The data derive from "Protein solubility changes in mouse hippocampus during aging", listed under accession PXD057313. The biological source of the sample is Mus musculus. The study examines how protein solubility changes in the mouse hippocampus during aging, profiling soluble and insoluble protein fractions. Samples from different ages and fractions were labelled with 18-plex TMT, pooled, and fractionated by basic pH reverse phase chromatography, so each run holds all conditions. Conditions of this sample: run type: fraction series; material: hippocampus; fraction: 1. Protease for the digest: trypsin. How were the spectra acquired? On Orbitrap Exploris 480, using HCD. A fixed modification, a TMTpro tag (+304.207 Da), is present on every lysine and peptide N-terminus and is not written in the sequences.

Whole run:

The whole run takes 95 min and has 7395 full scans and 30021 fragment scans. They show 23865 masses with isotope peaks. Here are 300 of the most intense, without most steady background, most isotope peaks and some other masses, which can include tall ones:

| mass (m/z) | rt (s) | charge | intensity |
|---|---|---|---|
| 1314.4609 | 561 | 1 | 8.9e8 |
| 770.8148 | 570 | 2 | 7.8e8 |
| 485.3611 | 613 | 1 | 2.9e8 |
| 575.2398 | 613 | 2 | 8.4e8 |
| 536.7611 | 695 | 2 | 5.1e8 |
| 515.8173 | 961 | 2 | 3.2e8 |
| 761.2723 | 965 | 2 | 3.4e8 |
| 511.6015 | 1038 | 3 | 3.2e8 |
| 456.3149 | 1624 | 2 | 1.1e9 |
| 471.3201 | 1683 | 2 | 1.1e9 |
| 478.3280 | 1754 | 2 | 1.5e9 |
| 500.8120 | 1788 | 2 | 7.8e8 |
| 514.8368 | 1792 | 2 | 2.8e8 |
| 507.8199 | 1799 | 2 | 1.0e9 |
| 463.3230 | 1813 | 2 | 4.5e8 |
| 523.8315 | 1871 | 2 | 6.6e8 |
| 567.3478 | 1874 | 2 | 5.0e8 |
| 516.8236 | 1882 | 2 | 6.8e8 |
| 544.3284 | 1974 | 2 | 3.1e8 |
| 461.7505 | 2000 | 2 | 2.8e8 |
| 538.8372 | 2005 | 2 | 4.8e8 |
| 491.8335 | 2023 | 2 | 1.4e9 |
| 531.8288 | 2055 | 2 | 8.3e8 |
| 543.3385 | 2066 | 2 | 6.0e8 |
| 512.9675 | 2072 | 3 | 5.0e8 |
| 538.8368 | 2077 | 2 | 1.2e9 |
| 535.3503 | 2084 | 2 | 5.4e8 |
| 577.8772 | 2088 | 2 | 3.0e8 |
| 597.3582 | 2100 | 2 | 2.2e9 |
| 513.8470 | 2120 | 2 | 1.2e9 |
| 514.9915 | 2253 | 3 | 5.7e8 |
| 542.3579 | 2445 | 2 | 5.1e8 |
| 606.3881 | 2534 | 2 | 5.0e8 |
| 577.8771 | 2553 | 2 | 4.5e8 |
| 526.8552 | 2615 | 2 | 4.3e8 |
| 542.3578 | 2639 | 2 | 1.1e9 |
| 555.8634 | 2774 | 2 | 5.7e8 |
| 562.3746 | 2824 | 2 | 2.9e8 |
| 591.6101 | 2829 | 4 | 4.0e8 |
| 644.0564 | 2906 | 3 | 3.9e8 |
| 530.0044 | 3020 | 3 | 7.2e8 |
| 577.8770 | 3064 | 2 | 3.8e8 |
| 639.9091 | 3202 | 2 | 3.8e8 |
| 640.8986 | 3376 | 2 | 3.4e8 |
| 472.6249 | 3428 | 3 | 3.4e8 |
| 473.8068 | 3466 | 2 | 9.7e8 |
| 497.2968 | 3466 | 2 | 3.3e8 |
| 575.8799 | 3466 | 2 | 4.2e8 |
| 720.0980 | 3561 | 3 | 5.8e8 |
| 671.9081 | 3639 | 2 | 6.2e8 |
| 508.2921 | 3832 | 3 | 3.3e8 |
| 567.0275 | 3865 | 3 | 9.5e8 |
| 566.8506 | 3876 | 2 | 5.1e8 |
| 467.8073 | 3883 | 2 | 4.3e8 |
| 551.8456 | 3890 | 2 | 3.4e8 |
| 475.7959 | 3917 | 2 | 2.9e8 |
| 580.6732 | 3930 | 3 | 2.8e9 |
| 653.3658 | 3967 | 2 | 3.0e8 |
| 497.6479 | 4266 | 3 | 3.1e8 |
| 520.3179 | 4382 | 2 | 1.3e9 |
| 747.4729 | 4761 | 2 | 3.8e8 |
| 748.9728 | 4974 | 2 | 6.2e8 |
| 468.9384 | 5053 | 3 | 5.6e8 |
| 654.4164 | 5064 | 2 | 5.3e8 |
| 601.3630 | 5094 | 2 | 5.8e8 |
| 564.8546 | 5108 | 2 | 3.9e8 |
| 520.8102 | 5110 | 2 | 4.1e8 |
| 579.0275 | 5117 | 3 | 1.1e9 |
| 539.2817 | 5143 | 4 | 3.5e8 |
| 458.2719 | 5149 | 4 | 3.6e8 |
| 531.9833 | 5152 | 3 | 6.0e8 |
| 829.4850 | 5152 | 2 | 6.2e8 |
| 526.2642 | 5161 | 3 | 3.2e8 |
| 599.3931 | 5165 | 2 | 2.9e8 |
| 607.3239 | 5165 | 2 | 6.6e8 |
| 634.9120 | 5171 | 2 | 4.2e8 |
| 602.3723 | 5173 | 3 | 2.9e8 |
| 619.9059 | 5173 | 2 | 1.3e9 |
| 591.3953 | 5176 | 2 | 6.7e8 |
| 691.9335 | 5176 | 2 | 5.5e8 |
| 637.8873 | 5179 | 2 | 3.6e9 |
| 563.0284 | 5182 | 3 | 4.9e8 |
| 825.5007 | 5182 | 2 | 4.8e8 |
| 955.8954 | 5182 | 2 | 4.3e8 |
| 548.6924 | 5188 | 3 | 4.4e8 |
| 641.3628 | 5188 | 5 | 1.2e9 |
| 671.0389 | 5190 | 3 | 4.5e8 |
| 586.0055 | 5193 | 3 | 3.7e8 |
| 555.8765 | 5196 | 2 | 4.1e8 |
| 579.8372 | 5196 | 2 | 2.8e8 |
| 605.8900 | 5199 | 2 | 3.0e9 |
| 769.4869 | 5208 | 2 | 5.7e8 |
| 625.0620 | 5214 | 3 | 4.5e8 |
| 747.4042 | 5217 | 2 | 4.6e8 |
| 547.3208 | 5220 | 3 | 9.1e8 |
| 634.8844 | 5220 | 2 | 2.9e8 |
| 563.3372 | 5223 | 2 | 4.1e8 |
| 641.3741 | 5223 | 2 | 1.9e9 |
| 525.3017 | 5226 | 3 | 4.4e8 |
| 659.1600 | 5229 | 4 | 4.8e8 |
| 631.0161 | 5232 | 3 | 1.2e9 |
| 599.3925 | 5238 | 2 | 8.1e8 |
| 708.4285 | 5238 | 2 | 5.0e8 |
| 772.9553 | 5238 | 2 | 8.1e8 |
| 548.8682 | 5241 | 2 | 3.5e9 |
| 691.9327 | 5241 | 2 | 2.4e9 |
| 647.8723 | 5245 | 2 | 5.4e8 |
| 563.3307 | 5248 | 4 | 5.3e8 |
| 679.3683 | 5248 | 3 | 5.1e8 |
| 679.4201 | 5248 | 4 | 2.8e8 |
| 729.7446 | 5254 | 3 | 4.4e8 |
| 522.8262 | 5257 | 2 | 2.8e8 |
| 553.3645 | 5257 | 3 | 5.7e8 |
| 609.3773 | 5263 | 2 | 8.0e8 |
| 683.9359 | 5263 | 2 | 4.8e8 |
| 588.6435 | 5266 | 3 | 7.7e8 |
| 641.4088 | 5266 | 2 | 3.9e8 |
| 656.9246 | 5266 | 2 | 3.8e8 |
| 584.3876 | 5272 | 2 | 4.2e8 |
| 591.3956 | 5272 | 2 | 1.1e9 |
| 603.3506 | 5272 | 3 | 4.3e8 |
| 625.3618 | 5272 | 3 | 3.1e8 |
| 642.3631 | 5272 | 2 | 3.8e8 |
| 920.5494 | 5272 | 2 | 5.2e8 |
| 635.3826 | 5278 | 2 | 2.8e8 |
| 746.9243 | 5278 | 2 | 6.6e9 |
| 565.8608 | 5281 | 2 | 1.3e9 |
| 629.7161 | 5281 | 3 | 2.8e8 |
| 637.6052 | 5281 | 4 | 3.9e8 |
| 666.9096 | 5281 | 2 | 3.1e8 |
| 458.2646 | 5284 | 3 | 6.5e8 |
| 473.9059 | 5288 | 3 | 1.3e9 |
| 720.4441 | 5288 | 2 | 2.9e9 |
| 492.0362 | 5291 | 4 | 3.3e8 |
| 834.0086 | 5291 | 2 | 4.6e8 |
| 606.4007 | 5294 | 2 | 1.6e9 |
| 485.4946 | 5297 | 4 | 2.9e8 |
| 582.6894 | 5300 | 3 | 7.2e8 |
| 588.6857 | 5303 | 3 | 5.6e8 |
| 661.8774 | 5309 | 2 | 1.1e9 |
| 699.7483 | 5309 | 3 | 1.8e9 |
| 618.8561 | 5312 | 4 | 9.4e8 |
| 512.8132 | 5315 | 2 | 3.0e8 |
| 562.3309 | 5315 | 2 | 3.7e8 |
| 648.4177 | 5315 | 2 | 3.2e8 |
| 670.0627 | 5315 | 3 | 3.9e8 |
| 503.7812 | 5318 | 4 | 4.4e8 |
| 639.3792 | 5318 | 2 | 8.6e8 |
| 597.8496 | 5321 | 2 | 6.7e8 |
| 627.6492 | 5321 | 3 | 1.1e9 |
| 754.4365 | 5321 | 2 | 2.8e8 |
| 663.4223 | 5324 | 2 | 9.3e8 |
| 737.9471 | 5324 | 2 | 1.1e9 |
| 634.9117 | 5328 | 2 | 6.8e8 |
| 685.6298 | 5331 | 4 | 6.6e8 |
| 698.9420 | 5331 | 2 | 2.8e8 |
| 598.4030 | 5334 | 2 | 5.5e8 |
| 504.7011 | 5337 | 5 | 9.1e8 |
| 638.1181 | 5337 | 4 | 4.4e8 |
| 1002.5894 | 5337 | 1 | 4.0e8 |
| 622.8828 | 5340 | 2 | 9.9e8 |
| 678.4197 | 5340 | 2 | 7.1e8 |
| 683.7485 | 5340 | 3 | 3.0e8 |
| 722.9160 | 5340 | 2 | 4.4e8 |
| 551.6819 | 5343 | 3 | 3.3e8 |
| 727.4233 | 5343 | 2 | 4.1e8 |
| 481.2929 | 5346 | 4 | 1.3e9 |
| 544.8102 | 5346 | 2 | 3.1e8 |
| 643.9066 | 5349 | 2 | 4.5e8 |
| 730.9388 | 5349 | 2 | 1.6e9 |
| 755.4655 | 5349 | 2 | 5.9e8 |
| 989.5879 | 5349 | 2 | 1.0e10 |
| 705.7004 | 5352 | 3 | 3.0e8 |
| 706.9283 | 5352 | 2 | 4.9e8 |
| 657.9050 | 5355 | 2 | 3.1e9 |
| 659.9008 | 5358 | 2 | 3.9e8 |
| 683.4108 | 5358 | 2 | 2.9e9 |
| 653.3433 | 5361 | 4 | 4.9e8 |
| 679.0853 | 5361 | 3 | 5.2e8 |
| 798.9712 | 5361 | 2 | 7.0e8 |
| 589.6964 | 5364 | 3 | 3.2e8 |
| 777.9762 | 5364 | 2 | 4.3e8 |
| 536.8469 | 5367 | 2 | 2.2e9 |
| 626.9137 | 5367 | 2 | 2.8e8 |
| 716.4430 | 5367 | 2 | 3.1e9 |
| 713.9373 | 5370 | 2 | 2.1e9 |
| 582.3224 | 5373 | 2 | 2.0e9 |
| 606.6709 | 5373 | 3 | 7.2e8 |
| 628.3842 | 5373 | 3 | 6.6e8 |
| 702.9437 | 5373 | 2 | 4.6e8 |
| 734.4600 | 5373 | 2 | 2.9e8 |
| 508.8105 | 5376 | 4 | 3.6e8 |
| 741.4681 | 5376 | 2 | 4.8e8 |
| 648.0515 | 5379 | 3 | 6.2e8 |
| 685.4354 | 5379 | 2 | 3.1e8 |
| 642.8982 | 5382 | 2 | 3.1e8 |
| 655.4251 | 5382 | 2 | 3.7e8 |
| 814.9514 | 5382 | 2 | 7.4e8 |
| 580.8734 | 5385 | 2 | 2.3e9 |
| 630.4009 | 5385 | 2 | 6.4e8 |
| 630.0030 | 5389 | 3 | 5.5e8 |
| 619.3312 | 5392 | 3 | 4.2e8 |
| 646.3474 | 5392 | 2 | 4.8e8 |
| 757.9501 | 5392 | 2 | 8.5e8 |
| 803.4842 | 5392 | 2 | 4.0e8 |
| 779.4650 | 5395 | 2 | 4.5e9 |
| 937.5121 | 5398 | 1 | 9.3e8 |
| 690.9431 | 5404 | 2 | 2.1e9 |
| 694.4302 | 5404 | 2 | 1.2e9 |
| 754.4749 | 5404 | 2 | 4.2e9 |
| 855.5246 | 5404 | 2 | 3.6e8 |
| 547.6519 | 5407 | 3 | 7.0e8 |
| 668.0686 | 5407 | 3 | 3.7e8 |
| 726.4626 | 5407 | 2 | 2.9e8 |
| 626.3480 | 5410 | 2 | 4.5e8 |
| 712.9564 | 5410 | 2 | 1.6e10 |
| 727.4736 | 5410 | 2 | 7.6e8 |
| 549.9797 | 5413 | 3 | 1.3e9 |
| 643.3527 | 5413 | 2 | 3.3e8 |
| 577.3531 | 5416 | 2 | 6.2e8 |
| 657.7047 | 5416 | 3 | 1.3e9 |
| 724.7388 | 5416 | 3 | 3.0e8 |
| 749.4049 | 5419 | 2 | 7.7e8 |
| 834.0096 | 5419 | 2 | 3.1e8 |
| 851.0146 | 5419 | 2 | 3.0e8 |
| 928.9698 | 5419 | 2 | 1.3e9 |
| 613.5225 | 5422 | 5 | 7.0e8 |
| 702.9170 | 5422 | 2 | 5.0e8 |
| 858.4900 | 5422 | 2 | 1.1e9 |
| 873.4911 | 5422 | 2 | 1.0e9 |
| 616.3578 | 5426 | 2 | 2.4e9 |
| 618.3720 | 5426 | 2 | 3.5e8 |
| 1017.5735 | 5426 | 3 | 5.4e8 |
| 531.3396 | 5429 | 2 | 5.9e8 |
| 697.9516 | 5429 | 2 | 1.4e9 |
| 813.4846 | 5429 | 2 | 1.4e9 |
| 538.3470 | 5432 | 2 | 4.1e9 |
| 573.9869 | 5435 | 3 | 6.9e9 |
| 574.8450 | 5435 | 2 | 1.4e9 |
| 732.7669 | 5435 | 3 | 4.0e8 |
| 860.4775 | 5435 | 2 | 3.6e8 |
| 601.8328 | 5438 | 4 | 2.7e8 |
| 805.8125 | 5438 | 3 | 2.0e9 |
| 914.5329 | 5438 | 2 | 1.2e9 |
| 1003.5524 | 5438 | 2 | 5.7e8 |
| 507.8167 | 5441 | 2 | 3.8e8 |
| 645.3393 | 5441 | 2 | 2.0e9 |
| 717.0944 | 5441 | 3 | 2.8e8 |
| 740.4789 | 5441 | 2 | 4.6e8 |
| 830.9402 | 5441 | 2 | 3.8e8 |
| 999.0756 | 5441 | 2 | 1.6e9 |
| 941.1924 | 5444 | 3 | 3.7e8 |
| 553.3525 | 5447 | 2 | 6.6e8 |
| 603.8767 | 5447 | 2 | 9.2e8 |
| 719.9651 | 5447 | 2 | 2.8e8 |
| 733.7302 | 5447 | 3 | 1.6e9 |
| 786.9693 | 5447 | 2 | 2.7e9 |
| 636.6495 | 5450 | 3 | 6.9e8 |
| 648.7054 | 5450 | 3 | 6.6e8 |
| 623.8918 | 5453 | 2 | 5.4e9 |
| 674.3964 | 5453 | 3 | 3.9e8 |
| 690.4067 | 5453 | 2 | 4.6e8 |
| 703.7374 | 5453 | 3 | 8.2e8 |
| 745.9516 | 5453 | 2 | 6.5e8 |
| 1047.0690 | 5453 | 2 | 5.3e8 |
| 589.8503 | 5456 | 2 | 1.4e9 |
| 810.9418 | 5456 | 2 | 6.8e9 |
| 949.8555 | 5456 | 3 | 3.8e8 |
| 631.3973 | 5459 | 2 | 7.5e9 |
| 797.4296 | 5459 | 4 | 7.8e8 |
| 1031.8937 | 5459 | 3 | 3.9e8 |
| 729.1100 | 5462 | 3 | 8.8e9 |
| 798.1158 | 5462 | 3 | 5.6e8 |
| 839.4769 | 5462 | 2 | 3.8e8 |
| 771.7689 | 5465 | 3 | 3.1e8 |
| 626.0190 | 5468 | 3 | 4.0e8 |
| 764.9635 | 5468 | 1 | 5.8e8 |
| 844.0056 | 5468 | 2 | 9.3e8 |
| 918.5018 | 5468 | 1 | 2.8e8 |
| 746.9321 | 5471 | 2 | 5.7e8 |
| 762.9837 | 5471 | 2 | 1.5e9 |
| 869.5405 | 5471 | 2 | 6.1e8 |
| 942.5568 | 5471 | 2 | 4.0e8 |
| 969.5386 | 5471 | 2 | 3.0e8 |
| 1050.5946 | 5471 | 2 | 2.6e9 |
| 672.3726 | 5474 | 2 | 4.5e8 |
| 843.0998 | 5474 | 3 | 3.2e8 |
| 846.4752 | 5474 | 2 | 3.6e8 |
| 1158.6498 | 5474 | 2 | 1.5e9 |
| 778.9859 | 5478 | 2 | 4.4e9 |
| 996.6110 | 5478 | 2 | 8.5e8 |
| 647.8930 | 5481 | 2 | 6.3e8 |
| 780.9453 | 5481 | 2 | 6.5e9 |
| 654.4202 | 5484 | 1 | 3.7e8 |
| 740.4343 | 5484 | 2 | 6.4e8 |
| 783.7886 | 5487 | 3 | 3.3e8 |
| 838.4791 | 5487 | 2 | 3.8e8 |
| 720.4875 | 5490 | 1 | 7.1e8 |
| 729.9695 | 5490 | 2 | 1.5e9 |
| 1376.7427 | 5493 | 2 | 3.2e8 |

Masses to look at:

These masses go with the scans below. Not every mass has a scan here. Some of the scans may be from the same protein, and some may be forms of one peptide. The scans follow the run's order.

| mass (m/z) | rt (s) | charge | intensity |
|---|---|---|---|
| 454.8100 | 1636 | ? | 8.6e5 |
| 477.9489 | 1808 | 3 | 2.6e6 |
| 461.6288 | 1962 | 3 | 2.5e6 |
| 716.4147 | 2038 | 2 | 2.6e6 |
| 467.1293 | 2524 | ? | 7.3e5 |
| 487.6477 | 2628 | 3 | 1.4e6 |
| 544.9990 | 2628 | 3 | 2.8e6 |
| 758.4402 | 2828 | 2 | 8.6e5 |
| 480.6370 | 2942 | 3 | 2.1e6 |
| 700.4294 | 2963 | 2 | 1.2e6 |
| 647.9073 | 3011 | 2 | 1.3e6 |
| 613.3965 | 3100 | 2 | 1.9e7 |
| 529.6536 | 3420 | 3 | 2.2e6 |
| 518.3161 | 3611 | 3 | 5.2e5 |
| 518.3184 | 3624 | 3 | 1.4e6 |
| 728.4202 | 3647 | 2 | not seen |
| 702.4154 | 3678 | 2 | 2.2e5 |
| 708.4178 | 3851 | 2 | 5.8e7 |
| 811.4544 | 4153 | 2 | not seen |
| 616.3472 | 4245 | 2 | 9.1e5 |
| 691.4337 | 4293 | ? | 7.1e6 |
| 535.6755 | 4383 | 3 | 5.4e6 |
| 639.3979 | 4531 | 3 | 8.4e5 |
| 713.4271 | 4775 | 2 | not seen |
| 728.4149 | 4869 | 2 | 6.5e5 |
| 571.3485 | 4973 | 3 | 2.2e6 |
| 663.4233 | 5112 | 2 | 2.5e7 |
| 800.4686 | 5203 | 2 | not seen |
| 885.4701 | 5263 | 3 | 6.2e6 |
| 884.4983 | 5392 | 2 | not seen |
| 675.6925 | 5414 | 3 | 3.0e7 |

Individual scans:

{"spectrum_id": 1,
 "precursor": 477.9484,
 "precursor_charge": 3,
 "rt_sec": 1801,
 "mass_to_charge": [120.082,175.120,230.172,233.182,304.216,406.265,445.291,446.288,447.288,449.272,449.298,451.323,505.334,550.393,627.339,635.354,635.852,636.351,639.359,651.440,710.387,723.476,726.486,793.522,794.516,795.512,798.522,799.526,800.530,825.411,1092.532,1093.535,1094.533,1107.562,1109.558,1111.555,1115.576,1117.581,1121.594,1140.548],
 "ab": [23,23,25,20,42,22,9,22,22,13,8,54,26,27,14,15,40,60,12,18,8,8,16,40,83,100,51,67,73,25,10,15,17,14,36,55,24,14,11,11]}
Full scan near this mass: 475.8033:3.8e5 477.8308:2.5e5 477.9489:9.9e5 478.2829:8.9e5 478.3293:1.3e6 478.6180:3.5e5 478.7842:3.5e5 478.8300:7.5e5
Best hit: GSFNDKR (90%)
Peaks accounted for: 120.082 immonium F, 175.120 y1+, 304.216 y2++, 449.272 b2+, 710.387 b4+, 825.411 b5+

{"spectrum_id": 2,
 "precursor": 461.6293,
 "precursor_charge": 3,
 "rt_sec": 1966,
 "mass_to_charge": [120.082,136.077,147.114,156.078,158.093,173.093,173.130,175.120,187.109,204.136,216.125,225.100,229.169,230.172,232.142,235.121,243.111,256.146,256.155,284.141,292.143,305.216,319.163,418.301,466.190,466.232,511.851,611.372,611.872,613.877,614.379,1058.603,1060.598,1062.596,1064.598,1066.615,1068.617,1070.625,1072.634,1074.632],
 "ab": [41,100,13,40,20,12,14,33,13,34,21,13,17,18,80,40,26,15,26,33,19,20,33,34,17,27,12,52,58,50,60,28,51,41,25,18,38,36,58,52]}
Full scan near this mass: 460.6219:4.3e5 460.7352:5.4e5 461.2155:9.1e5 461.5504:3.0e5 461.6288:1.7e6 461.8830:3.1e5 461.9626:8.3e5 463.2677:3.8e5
Best hit: KTIAEGR (90%)
Peaks accounted for: 158.093 y1-NH3+, 175.120 y1+, 232.142 y2+, 305.216 whole tag, 511.851 b4++

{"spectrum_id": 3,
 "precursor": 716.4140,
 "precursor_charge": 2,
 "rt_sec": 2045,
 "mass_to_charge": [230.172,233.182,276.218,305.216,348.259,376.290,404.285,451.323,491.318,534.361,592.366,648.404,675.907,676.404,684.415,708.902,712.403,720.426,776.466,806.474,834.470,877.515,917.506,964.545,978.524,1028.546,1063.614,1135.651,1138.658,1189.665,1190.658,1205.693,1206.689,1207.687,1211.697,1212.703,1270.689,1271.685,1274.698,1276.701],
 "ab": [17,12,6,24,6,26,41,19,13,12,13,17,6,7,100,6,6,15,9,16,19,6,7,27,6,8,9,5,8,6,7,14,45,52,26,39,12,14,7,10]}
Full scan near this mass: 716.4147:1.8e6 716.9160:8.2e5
Best hit: VSTQNM[+15.9949]K (99%)
Peaks accounted for: 305.216 whole tag, 376.290 a1+, 404.285 b1+, 451.323 y1+, 491.318 b2+, 534.361 y2-CH4SO+, 592.366 b3+, 648.404 y3-CH4SO+, 684.415 prec-CH4SO++, 712.403 y3+, 720.426 b4+, 776.466 y4-CH4SO+, 806.474 a5+, 834.470 b5+, 877.515 y5-CH4SO+, 917.506 b6-CH4SO+, 964.545 y6-CH4SO+, 1028.546 y6+

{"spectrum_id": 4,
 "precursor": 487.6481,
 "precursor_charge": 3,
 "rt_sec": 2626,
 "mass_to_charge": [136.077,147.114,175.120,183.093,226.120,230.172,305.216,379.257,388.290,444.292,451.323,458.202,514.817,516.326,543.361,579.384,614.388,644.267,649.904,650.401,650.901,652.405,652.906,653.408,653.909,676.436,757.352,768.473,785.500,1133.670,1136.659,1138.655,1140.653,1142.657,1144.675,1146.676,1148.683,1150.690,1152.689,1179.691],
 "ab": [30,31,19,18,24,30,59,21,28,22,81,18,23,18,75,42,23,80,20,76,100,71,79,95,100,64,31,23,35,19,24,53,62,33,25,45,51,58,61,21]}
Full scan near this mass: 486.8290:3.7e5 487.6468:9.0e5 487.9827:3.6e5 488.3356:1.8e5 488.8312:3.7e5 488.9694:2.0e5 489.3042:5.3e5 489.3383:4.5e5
Best hit: RVPQPQK (95%)
Peaks accounted for: 305.216 whole tag, 451.323 y1+, 543.361 b2-NH3+, 579.384 y2+, 676.436 y3+, 768.473 b4-NH3+, 785.500 b4+

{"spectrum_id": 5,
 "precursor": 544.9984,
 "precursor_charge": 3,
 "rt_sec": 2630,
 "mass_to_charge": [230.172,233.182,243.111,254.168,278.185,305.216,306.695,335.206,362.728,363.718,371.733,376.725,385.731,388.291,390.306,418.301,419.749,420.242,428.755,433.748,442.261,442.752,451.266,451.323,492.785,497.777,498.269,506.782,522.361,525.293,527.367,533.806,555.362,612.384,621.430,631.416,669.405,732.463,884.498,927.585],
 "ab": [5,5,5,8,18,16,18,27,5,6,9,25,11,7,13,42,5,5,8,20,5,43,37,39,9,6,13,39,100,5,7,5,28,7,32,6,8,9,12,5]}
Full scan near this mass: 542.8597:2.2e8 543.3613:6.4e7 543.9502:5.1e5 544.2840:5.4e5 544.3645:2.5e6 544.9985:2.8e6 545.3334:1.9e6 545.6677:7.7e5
Best hit: IHGGTNQVAK (99%)
Peaks accounted for: 243.111 int(NQ), 278.185 b2++, 305.216 whole tag, 306.695 b3++, 335.206 b4++, 376.725 b5-H2O++, 385.731 b5++, 390.306 a1+, 418.301 b1+, 433.748 b6-H2O++, 442.752 b6++, 451.323 y1+, 497.777 b7-H2O++, 498.269 b7-NH3++, 506.782 b7++, 522.361 y2+, 527.367 a2+, 555.362 b2+, 612.384 b3+, 621.430 y3+, 669.405 b4+, 732.463 y4-NH3+, 884.498 b6+

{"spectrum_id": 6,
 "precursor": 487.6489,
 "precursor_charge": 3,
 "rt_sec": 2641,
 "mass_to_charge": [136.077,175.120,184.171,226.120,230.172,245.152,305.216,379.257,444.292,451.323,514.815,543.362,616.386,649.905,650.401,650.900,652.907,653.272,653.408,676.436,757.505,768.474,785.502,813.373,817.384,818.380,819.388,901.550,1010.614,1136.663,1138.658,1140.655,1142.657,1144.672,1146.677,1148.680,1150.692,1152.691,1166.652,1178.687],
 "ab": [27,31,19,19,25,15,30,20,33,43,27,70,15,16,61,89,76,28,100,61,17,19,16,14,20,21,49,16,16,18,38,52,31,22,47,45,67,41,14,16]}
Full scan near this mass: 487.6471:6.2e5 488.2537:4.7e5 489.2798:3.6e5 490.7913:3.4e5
Same precursor as scan 4 and at about the same time. Recurring here: scan 4's b4+, y1+ and y3+.
Best hit: RVPQPQK (95%)
Peaks accounted for: 305.216 whole tag, 451.323 y1+, 543.362 b2-NH3+, 676.436 y3+, 757.505 a4+, 768.474 b4-NH3+, 785.502 b4+, 901.550 y5+, 1010.614 b6+

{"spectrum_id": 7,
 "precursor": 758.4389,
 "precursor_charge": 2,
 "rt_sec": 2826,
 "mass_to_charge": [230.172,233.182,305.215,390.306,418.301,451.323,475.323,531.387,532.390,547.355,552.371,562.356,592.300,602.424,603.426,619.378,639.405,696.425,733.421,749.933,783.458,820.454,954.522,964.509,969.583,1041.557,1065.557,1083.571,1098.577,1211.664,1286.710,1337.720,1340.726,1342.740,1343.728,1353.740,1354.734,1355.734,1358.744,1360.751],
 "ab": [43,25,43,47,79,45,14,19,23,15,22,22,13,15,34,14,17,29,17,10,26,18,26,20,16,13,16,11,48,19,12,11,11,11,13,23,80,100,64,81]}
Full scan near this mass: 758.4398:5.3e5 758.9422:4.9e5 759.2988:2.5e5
Best hit: LGSGNSGSTK (99%)
Peaks accounted for: 305.215 whole tag, 390.306 a1+, 418.301 b1+, 451.323 y1+, 475.323 b2+, 552.371 y2+, 562.356 b3+, 619.378 b4+, 639.405 y3+, 696.425 y4+, 733.421 b5+, 749.933 prec-NH3++, 783.458 y5+, 820.454 b6+, 954.522 y7+, 964.509 b8+, 1041.557 y8+, 1065.557 b9+, 1098.577 y9+

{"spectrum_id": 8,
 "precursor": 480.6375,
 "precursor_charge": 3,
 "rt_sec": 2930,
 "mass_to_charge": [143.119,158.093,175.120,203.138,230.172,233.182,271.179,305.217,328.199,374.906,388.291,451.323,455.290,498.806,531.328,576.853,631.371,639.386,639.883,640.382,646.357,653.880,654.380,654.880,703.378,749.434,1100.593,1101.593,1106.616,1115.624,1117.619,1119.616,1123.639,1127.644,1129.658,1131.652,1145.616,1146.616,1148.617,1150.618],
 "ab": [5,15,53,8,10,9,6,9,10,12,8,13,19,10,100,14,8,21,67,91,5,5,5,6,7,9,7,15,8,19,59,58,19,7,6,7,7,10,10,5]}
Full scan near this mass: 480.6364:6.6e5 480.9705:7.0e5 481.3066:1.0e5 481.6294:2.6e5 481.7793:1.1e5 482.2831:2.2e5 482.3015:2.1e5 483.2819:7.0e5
Best hit: KGDSVGLR (99%)
Peaks accounted for: 158.093 y1-NH3+, 175.120 y1+, 271.179 y2-NH3+, 305.217 whole tag, 328.199 y3-NH3+, 455.290 b3++, 498.806 b4++, 531.328 y5+, 576.853 b6++, 646.357 y6+, 703.378 y7+

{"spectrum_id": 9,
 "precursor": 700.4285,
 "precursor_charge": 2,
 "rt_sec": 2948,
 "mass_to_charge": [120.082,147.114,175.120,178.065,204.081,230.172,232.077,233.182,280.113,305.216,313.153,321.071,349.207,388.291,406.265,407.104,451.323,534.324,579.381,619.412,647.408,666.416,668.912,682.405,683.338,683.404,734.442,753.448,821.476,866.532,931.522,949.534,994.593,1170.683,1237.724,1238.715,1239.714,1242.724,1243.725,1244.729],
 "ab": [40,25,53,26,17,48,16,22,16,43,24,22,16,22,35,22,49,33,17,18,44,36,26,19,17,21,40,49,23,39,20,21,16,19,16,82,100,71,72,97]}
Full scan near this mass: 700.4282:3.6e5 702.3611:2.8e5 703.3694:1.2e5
Best hit: TQLSSQK (99%)
Peaks accounted for: 305.216 whole tag, 406.265 b1+, 451.323 y1+, 534.324 b2+, 579.381 y2+, 619.412 a3+, 647.408 b3+, 666.416 y3+, 734.442 b4+, 753.448 y4+, 821.476 b5+, 866.532 y5+, 931.522 b6-H2O+, 949.534 b6+, 994.593 y6+

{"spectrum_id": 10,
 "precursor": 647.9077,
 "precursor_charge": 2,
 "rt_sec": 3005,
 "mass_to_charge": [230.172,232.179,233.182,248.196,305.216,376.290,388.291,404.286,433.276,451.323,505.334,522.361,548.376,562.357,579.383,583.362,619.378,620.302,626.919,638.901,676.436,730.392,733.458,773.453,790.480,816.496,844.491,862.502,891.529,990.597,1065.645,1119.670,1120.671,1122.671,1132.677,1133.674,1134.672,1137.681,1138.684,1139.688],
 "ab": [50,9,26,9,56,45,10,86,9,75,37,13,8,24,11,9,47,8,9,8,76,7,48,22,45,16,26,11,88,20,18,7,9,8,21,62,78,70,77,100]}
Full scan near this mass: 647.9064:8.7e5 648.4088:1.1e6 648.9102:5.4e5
Best hit: VTGGPGAK (99%)
Peaks accounted for: 305.216 whole tag, 376.290 a1+, 404.286 b1+, 451.323 y1+, 505.334 b2+, 522.361 y2+, 562.357 b3+, 579.383 y3+, 619.378 b4+, 638.901 prec-H2O++, 676.436 y4+, 733.458 y5+, 773.453 b6+, 790.480 y6+, 816.496 a7+, 844.491 b7+, 891.529 y7+

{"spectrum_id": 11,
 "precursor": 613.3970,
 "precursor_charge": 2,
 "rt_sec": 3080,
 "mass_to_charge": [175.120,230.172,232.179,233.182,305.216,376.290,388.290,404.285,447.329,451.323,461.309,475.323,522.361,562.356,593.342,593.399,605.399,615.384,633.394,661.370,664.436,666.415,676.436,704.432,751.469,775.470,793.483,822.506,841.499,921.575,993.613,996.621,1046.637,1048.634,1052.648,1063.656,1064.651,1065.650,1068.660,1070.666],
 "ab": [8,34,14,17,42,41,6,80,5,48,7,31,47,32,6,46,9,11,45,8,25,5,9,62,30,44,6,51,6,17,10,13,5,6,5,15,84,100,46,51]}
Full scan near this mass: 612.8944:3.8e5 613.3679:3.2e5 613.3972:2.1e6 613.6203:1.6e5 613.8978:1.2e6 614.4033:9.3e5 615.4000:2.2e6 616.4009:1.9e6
Best hit: VASAAAK (99%)
Peaks accounted for: 305.216 whole tag, 376.290 a1+, 404.285 b1+, 447.329 a2+, 451.323 y1+, 475.323 b2+, 522.361 y2+, 562.356 b3+, 593.399 y3+, 605.399 a4+, 615.384 b4-H2O+, 633.394 b4+, 664.436 y4+, 676.436 a5+, 704.432 b5+, 751.469 y5+, 775.470 b6+, 822.506 y6+

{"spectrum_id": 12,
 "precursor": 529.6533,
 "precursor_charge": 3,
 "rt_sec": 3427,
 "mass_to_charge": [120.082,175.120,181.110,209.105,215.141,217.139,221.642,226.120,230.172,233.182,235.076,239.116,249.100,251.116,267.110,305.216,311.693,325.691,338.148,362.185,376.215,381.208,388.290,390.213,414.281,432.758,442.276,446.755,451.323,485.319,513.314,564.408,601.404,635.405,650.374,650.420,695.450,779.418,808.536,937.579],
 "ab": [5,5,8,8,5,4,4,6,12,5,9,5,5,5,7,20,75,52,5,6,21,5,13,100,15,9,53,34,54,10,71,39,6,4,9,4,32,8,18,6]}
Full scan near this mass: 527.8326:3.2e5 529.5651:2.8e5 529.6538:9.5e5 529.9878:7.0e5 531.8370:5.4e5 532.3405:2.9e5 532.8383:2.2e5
Best hit: HAHELMLK (99%)
Peaks accounted for: 181.110 int(AH-CO), 209.105 int(AH), 221.642 b1++, 239.116 int(HE-CO), 249.100 int(HE-H2O), 267.110 int(HE), 305.216 whole tag, 325.691 b3++, 338.148 int(AHE), 381.208 b4-H2O++, 390.213 b4++, 414.281 a1+, 442.276 b1+, 446.755 b5++, 451.323 y1+, 485.319 a2+, 513.314 b2+, 564.408 y2+, 650.374 b3+, 695.450 y3+, 779.418 b4+, 808.536 y4+, 937.579 y5+

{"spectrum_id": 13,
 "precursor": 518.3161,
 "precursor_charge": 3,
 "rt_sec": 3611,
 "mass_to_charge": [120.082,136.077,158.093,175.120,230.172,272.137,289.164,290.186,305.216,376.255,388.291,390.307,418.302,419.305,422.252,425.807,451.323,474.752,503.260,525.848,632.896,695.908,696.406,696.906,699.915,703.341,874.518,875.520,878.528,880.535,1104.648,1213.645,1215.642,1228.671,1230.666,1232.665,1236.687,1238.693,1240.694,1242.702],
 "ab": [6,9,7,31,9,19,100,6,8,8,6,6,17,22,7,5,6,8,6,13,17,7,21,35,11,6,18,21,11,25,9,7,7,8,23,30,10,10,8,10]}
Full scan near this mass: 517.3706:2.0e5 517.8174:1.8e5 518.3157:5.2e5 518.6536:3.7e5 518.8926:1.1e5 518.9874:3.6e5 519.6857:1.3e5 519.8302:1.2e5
Best hit: LKAEVDNR (90%)
Peaks accounted for: 158.093 y1-NH3+, 175.120 y1+, 272.137 y2-NH3+, 289.164 y2+, 305.216 whole tag, 390.307 a1+, 418.302 b1+, 425.807 b2++, 503.260 y4+, 525.848 b4++, 632.896 b6++, 703.341 y6+

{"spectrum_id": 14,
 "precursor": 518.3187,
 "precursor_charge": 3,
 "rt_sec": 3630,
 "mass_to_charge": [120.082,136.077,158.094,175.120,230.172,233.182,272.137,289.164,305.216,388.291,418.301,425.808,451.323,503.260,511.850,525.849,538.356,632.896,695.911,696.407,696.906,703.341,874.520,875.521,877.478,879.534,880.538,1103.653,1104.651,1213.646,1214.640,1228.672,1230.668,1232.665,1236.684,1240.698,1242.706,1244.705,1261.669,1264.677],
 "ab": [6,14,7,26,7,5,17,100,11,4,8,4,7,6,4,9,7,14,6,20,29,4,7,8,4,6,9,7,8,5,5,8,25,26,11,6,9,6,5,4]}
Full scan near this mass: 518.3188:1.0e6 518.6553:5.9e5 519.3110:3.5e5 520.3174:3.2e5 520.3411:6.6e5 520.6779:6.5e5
Same precursor as scan 13 and at about the same time. Recurring here: scan 13's b1+, b2++, b4++, b6++, y1+, y2+, y4+ and y6+.
Best hit: LKAEVDNR (99%)
Peaks accounted for: 158.094 y1-NH3+, 175.120 y1+, 272.137 y2-NH3+, 289.164 y2+, 305.216 whole tag, 418.301 b1+, 425.808 b2++, 503.260 y4+, 525.849 b4++, 632.896 b6++, 703.341 y6+

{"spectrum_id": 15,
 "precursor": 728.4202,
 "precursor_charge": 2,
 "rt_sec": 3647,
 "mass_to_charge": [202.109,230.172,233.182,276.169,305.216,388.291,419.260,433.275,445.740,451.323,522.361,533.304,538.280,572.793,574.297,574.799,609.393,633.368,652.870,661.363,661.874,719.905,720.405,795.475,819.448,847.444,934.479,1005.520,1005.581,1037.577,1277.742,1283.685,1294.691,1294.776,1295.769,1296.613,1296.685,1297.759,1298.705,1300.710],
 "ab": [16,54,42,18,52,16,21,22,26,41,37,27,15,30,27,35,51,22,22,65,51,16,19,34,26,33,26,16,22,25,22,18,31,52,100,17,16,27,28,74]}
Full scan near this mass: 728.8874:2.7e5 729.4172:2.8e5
Best hit: NNQWSAK (99%)
Peaks accounted for: 305.216 whole tag, 419.260 b1+, 451.323 y1+, 522.361 y2+, 533.304 b2+, 609.393 y3+, 633.368 a3+, 661.363 b3+, 719.905 prec-NH3++, 720.405 prec-NH3++ isotope, 795.475 y4+, 819.448 a4+, 847.444 b4+, 934.479 b5+, 1005.520 b6+, 1037.577 y6+

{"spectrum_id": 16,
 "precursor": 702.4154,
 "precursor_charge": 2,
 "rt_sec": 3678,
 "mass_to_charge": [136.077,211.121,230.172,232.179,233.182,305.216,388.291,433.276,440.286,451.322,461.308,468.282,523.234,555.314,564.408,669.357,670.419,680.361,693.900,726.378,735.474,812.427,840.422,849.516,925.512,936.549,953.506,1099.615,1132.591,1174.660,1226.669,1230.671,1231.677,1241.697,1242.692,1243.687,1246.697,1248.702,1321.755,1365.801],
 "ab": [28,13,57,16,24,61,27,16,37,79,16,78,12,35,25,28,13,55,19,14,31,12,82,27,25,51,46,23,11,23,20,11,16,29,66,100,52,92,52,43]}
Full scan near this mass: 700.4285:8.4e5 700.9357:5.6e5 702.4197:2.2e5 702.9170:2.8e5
Best hit: YSNGNIK (99%)
Peaks accounted for: 136.077 immonium Y, 305.216 whole tag, 440.286 a1+, 451.322 y1+, 468.282 b1+, 555.314 b2+, 564.408 y2+, 669.357 b3+, 693.900 prec-NH3++, 726.378 b4+, 735.474 y4+, 812.427 a5+, 840.422 b5+, 849.516 y5+, 925.512 a6+, 936.549 y6+, 953.506 b6+

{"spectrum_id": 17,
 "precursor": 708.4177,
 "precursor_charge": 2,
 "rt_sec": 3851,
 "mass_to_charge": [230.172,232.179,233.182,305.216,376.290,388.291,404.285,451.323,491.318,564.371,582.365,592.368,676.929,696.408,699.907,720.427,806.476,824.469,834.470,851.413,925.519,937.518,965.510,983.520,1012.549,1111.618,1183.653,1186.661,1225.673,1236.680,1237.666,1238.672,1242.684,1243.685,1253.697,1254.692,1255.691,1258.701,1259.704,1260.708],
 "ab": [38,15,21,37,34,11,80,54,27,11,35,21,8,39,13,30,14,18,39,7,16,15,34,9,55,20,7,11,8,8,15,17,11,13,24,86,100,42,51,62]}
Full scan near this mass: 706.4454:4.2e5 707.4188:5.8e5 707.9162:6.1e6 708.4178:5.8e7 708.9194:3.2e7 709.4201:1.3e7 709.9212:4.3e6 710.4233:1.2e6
Compared with scan 3, the neutral mass is about 15.99 Da lighter. Shared peaks include that scan's b1+, b2+, b3+, b4+, b5+ and y1+. Moved by the same mass: scan 3's y3+ to 696.408, y6+ to 1012.549.
Best hit: VSTQNMK (99%)
Peaks accounted for: 305.216 whole tag, 376.290 a1+, 404.285 b1+, 451.323 y1+, 491.318 b2+, 564.371 a3+, 582.365 y2+, 592.368 b3+, 696.408 y3+, 699.907 prec-NH3++, 720.427 b4+, 806.476 a5+, 824.469 y4+, 834.470 b5+, 925.519 y5+, 937.518 a6+, 965.510 b6+, 1012.549 y6+

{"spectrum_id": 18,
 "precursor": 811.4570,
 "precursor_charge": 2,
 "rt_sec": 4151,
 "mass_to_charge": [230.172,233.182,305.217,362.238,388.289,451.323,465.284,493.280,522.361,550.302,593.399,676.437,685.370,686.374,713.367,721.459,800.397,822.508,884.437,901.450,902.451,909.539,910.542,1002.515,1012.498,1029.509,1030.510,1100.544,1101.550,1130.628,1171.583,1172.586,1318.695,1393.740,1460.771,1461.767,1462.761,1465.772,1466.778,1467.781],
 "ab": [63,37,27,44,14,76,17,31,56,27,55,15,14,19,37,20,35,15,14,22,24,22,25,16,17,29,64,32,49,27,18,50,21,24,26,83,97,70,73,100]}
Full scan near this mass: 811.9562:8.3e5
Best hit: GMGYSTQAAK (99%)
Peaks accounted for: 305.217 whole tag, 362.238 b1+, 451.323 y1+, 465.284 a2+, 493.280 b2+, 522.361 y2+, 550.302 b3+, 593.399 y3+, 685.370 a4+, 713.367 b4+, 721.459 y4+, 800.397 b5+, 822.508 y5+, 901.450 b6+, 902.451 b6+ isotope, 909.539 y6+, 910.542 y6+ isotope, 1029.509 b7+, 1100.544 b8+, 1171.583 b9+

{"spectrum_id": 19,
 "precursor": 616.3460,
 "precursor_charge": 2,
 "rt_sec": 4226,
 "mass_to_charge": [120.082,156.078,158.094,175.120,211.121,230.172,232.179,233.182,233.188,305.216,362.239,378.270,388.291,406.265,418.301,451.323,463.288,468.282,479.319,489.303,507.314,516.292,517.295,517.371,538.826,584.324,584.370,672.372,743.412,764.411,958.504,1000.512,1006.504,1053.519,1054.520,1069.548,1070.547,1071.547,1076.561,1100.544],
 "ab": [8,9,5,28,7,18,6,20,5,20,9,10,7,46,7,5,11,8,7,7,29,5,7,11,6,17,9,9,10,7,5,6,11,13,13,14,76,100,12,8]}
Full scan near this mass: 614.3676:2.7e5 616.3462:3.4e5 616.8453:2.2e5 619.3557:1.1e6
Best hit: YFGAQSVR (90%)
Peaks accounted for: 120.082 immonium F, 158.094 y1-NH3+, 175.120 y1+, 305.216 whole tag, 468.282 b1+, 672.372 b3+, 743.412 b4+, 764.411 y7+, 958.504 b6+

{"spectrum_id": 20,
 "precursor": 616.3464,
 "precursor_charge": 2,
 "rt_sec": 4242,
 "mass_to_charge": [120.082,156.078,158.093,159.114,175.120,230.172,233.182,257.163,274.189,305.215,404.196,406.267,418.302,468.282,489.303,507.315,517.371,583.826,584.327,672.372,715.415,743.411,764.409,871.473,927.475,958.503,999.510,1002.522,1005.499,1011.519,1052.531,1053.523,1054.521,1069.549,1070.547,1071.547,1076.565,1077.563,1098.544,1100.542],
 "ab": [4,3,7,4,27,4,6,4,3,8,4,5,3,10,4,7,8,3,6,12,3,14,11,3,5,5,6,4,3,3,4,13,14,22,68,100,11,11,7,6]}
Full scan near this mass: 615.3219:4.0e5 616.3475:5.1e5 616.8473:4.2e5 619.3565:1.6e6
The same precursor as scan 19 and at about the same time. Recurring here: that scan's b1+, b3+, b4+, b6+, y1+ and y7+.
Best hit: YFGAQSVR (99%)
Peaks accounted for: 120.082 immonium F, 158.093 y1-NH3+, 175.120 y1+, 257.163 y2-NH3+, 274.189 y2+, 305.215 whole tag, 404.196 int(FGAQ), 468.282 b1+, 672.372 b3+, 715.415 a4+, 743.411 b4+, 764.409 y7+, 871.473 b5+, 958.503 b6+

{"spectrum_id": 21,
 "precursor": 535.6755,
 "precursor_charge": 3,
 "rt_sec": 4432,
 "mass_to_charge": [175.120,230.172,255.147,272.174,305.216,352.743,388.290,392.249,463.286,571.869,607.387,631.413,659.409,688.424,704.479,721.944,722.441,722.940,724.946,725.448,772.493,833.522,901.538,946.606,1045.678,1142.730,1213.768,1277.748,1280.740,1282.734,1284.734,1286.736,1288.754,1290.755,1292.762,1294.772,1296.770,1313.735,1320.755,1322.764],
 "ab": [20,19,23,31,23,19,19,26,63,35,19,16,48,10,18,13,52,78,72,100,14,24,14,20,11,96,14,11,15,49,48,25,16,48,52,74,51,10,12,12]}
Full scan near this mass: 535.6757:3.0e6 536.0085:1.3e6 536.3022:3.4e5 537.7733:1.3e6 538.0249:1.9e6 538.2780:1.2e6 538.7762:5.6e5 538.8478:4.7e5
Best hit: SAPVIEKPR (99%)
Peaks accounted for: 175.120 y1+, 255.147 y2-NH3+, 272.174 y2+, 305.216 whole tag, 352.743 y3++, 392.249 b1+, 463.286 b2+, 571.869 y7++, 607.387 y8++, 631.413 a4+, 659.409 b4+, 704.479 y3+, 772.493 b5+, 833.522 y4+, 901.538 b6+, 946.606 y5+, 1045.678 y6+, 1142.730 y7+, 1213.768 y8+

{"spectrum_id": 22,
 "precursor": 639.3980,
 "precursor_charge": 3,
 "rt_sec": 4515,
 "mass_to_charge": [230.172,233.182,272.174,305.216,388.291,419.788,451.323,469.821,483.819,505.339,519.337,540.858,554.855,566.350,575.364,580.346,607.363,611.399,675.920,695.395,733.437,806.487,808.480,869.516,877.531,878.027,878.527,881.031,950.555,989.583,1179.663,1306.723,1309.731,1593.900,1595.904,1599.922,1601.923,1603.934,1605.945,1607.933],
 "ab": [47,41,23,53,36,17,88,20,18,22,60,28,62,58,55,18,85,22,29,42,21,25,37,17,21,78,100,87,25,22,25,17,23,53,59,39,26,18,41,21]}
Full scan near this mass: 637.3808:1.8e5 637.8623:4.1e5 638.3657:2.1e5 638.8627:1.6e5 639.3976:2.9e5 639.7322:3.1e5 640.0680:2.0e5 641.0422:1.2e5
Best hit: KTQAALEDK (99%)
Peaks accounted for: 305.216 whole tag, 419.788 b2++, 451.323 y1+, 483.819 b3++, 519.337 b4++, 554.855 b5++, 566.350 y2+, 611.399 b6++, 675.920 b7++, 695.395 y3+, 733.437 b8++, 808.480 y4+, 950.555 y6+, 1179.663 y8+

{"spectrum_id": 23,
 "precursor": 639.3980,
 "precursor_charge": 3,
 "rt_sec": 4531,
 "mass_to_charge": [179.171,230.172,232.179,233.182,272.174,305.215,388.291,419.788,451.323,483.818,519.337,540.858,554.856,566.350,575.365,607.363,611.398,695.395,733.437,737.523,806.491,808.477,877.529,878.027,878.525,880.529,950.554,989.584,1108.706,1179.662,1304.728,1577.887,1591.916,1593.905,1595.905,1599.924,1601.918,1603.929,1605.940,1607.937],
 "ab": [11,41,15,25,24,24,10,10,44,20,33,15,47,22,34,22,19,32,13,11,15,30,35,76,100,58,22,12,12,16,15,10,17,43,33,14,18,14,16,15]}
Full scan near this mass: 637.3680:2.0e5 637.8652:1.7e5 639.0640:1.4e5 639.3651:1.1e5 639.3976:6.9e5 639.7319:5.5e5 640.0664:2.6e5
Same precursor as scan 22 and at about the same time. The peaks in common include scan 22's b6++, b8++, y1+, y2+, y3+, y4+, y6+ and y8+.
Best hit: KTQAALEDK (99%)
Peaks accounted for: 305.215 whole tag, 419.788 b2++, 451.323 y1+, 483.818 b3++, 519.337 b4++, 554.856 b5++, 566.350 y2+, 611.398 b6++, 695.395 y3+, 733.437 b8++, 737.523 b1+, 808.477 y4+, 950.554 y6+, 1108.706 b5+, 1179.662 y8+

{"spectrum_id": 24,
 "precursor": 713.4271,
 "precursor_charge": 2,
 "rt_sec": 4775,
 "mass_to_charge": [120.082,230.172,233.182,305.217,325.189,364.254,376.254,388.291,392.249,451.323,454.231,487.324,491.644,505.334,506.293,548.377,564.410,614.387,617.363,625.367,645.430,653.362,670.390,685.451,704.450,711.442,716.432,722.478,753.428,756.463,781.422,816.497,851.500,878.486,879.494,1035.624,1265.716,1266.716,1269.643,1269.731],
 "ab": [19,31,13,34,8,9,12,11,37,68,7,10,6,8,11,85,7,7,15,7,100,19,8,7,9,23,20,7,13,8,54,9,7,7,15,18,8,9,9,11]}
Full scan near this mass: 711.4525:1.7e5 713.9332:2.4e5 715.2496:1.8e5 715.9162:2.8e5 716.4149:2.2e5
Best hit: SNFQPPK (99%)
Peaks accounted for: 120.082 immonium F, 305.217 whole tag, 364.254 a1+, 392.249 b1+, 451.323 y1+, 506.293 b2+, 548.377 y2+, 625.367 a3+, 645.430 y3+, 653.362 b3+, 753.428 a4+, 756.463 y4-NH3+, 781.422 b4+

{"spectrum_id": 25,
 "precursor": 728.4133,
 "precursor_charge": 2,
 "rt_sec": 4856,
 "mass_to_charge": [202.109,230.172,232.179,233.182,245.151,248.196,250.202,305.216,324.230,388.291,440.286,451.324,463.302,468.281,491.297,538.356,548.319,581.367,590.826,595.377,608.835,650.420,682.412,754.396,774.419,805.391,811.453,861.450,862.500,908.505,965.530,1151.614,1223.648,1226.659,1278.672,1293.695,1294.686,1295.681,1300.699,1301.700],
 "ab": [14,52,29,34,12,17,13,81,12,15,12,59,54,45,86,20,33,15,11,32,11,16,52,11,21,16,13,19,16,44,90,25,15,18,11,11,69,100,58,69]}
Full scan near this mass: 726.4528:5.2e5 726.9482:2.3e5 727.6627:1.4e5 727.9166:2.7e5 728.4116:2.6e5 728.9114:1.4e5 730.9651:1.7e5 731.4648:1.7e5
Best hit: WGPESGSK (99%)
Peaks accounted for: 305.216 whole tag, 451.324 y1+, 463.302 a1+, 491.297 b1+, 538.356 y2+, 548.319 b2+, 595.377 y3+, 682.412 y4+, 774.419 b4+, 811.453 y5+, 861.450 b5+, 908.505 y6+, 965.530 y7+

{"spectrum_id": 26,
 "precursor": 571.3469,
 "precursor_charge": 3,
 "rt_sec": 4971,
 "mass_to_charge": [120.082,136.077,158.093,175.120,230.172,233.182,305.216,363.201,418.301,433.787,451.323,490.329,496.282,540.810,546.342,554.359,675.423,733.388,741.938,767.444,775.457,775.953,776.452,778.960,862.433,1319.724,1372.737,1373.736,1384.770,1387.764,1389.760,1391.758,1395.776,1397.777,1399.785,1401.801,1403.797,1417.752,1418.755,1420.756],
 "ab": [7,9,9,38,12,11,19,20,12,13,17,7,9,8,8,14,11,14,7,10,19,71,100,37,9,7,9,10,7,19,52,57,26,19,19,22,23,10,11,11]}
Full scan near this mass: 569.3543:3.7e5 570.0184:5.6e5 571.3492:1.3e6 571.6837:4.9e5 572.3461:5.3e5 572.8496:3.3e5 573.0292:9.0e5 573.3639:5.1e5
Best hit: LKEQLETSR (99%)
Peaks accounted for: 158.093 y1-NH3+, 175.120 y1+, 305.216 whole tag, 363.201 y3+, 418.301 b1+, 490.329 b3++, 554.359 b4++, 675.423 b6++, 733.388 y6+, 862.433 y7+

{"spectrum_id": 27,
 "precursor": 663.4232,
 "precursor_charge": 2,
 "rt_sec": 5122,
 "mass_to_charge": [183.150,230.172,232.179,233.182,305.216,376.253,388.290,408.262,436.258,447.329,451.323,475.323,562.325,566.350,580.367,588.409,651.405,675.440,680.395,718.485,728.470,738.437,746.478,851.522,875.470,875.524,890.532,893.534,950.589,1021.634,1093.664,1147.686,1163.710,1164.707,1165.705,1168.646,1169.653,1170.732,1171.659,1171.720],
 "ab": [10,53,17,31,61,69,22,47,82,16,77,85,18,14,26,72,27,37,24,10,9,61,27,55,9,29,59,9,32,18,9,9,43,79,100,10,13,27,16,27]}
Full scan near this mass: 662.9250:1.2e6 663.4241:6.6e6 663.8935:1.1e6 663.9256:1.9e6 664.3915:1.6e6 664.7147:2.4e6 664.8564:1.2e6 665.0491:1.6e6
Best hit: AVLSAEK (99%)
Peaks accounted for: 305.216 whole tag, 376.253 b1+, 447.329 a2+, 451.323 y1+, 475.323 b2+, 580.367 y2+, 588.409 b3+, 651.405 y3+, 675.440 b4+, 718.485 a5+, 728.470 b5-H2O+, 738.437 y4+, 746.478 b5+, 851.522 y5+, 875.524 b6+, 950.589 y6+

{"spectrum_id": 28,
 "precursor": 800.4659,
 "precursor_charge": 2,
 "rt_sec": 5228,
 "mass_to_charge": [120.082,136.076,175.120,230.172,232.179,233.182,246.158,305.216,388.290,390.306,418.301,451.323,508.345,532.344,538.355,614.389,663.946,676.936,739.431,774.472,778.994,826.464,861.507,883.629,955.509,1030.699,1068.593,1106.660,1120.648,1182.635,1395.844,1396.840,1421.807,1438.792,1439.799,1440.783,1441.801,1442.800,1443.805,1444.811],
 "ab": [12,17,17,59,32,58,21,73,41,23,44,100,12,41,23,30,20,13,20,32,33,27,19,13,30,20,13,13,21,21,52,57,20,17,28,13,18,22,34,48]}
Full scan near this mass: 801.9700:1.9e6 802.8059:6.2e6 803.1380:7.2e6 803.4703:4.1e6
Best hit: LNLESSNSK (99%)
Peaks accounted for: 305.216 whole tag, 390.306 a1+, 418.301 b1+, 451.323 y1+, 532.344 b2+, 538.355 y2+, 739.431 y4+, 774.472 b4+, 826.464 y5+, 861.507 b5+, 955.509 y6+, 1068.593 y7+, 1182.635 y8+

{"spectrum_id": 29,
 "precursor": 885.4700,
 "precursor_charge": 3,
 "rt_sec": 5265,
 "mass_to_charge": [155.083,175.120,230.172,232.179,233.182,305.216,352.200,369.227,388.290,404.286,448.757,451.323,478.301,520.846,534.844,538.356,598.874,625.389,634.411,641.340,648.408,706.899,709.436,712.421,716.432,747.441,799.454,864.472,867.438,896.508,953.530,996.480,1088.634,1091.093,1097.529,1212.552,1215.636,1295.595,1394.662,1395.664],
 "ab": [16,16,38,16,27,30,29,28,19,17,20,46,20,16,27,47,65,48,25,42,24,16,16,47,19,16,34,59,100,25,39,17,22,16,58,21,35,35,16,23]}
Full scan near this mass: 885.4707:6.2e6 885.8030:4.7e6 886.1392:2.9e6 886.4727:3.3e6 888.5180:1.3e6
Best hit: KMSLQVM[+15.9949]DTEPEGQSPPR (99%)
Peaks accounted for: 175.120 y1+, 305.216 whole tag, 352.200 y3-NH3+, 369.227 y3+, 478.301 b3++, 534.844 b4++, 598.874 b5++, 641.340 y6+, 648.408 b6++, 867.438 y8+, 996.480 y9+, 1097.529 y10+, 1212.552 y11+, 1295.595 y12-CH4SO+, 1394.662 y13-CH4SO+, 1395.664 y13-CH4SO+ isotope

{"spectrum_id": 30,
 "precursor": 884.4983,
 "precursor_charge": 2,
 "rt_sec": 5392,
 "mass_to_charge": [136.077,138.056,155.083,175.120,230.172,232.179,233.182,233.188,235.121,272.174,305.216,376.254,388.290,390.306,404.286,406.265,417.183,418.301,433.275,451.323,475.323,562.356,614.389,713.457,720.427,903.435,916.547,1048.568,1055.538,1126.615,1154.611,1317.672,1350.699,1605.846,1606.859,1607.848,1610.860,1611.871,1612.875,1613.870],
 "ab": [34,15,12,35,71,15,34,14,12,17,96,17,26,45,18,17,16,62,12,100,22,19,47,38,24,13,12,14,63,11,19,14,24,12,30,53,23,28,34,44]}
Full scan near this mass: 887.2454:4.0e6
Best hit: IGSGTYGDVYK (99%)
Peaks accounted for: 136.077 immonium Y, 305.216 whole tag, 390.306 a1+, 418.301 b1+, 451.323 y1+, 475.323 b2+, 562.356 b3+, 614.389 y2+, 713.457 y3+, 720.427 b5+, 1048.568 y6+, 1055.538 b8+, 1126.615 a9+, 1154.611 b9+, 1317.672 b10+, 1350.699 y10+

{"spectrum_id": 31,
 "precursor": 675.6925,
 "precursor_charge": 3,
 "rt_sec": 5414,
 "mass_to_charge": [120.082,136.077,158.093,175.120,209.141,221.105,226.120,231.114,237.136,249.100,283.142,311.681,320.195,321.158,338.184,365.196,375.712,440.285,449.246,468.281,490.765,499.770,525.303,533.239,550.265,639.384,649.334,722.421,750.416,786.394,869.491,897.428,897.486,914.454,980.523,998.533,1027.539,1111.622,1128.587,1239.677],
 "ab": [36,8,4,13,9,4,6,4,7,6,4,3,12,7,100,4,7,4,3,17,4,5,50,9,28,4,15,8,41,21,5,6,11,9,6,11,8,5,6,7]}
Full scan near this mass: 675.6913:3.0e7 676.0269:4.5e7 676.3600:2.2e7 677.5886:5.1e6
Best hit: YGPQFTLQHVPDYR (99%)
Peaks accounted for: 120.082 immonium F, 136.077 immonium Y, 158.093 y1-NH3+, 175.120 y1+, 209.141 int(HV-CO), 226.120 int(PQ), 237.136 int(HV), 283.142 int(GPQ), 321.158 y2-NH3+, 338.184 y2+, 365.196 int(QHV), 440.285 a1+, 468.281 b1+, 525.303 b2+, 533.239 y4-NH3+, 550.265 y4+, 649.334 y5+, 722.421 a4+, 750.416 b4+, 786.394 y6+, 869.491 a5+, 897.428 y7-NH3+, 897.486 b5+, 914.454 y7+, 980.523 b6-H2O+, 998.533 b6+, 1027.539 y8+, 1111.622 b7+, 1128.587 y9+, 1239.677 b8+

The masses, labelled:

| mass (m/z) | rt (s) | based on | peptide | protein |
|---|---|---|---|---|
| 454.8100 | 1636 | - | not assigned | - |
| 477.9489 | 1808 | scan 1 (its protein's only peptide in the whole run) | GSFNDKR | Dlg2 (rests on one peptide) |
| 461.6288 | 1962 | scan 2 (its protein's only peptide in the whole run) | KTIAEGR | Srp19 (rests on one peptide) |
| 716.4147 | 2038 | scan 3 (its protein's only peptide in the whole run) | VSTQNM[+15.9949]K | Abi2 (rests on one peptide) |
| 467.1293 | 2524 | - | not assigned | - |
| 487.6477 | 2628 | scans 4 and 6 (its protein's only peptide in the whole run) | RVPQPQK | Astn1 (rests on one peptide) |
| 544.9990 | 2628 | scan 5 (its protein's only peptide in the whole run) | IHGGTNQVAK | Trerf1 (rests on one peptide) |
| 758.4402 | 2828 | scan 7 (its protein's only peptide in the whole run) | LGSGNSGSTK | Mtus2 (rests on one peptide) |
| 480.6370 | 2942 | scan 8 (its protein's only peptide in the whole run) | KGDSVGLR | Tjp2 (or a close relative) (rests on one peptide) |
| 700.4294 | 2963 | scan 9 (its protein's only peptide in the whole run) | TQLSSQK | Atp6v1h (rests on one peptide) |
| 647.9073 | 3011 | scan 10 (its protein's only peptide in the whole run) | VTGGPGAK | Olfml3 (rests on one peptide) |
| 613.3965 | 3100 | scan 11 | VASAAAK | Smarcc2 (or a close relative) |
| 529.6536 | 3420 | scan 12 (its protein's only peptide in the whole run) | HAHELMLK | Stxbp5l (rests on one peptide) |
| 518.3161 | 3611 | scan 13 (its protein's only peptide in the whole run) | LKAEVDNR | Obi1 (rests on one peptide) |
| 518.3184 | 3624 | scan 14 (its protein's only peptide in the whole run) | LKAEVDNR | Obi1 (rests on one peptide) |
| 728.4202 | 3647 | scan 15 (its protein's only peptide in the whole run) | NNQWSAK | Csmd2 (rests on one peptide) |
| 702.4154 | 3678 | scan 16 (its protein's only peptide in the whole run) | YSNGNIK | Nr3c1 (rests on one peptide) |
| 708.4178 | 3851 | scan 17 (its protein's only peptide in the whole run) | VSTQNMK | Abi2 (rests on one peptide) |
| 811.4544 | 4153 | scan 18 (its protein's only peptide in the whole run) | GMGYSTQAAK | Nub1 (rests on one peptide) |
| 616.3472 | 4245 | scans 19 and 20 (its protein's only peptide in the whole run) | YFGAQSVR | Rnpc3 (rests on one peptide) |
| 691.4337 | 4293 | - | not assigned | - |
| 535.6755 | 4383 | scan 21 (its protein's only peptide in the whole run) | SAPVIEKPR | Wipf2 (rests on one peptide) |
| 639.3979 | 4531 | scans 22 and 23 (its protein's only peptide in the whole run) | KTQAALEDK | Afap1 (rests on one peptide) |
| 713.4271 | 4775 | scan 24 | SNFQPPK | Map4k3 (or a close relative) |
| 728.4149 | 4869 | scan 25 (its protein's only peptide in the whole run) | WGPESGSK | Znf667 (rests on one peptide) |
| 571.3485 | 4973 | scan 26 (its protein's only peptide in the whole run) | LKEQLETSR | Ssx2ip (rests on one peptide) |
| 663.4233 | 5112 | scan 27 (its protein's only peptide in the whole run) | AVLSAEK | Serpinh1 (or a close relative) (rests on one peptide) |
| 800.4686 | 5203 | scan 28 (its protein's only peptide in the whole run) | LNLESSNSK | Cdc27 (rests on one peptide) |
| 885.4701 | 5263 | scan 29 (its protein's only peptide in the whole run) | KMSLQVM[+15.9949]DTEPEGQSPPR | Plppr4 (rests on one peptide) |
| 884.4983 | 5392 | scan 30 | IGSGTYGDVYK | Map4k3 |
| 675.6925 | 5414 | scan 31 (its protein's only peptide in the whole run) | YGPQFTLQHVPDYR | Pcdhgc3 (rests on one peptide) |

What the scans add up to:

- Scans 24 and 30: 2 peptides of Mitogen-activated protein kinase kinase kinase kinase 3 (Map4k3, Q99JP0). These scans cover residues 22-32 and 229-235 of its 894 residues. 1 of the peptides could also come from a close relative.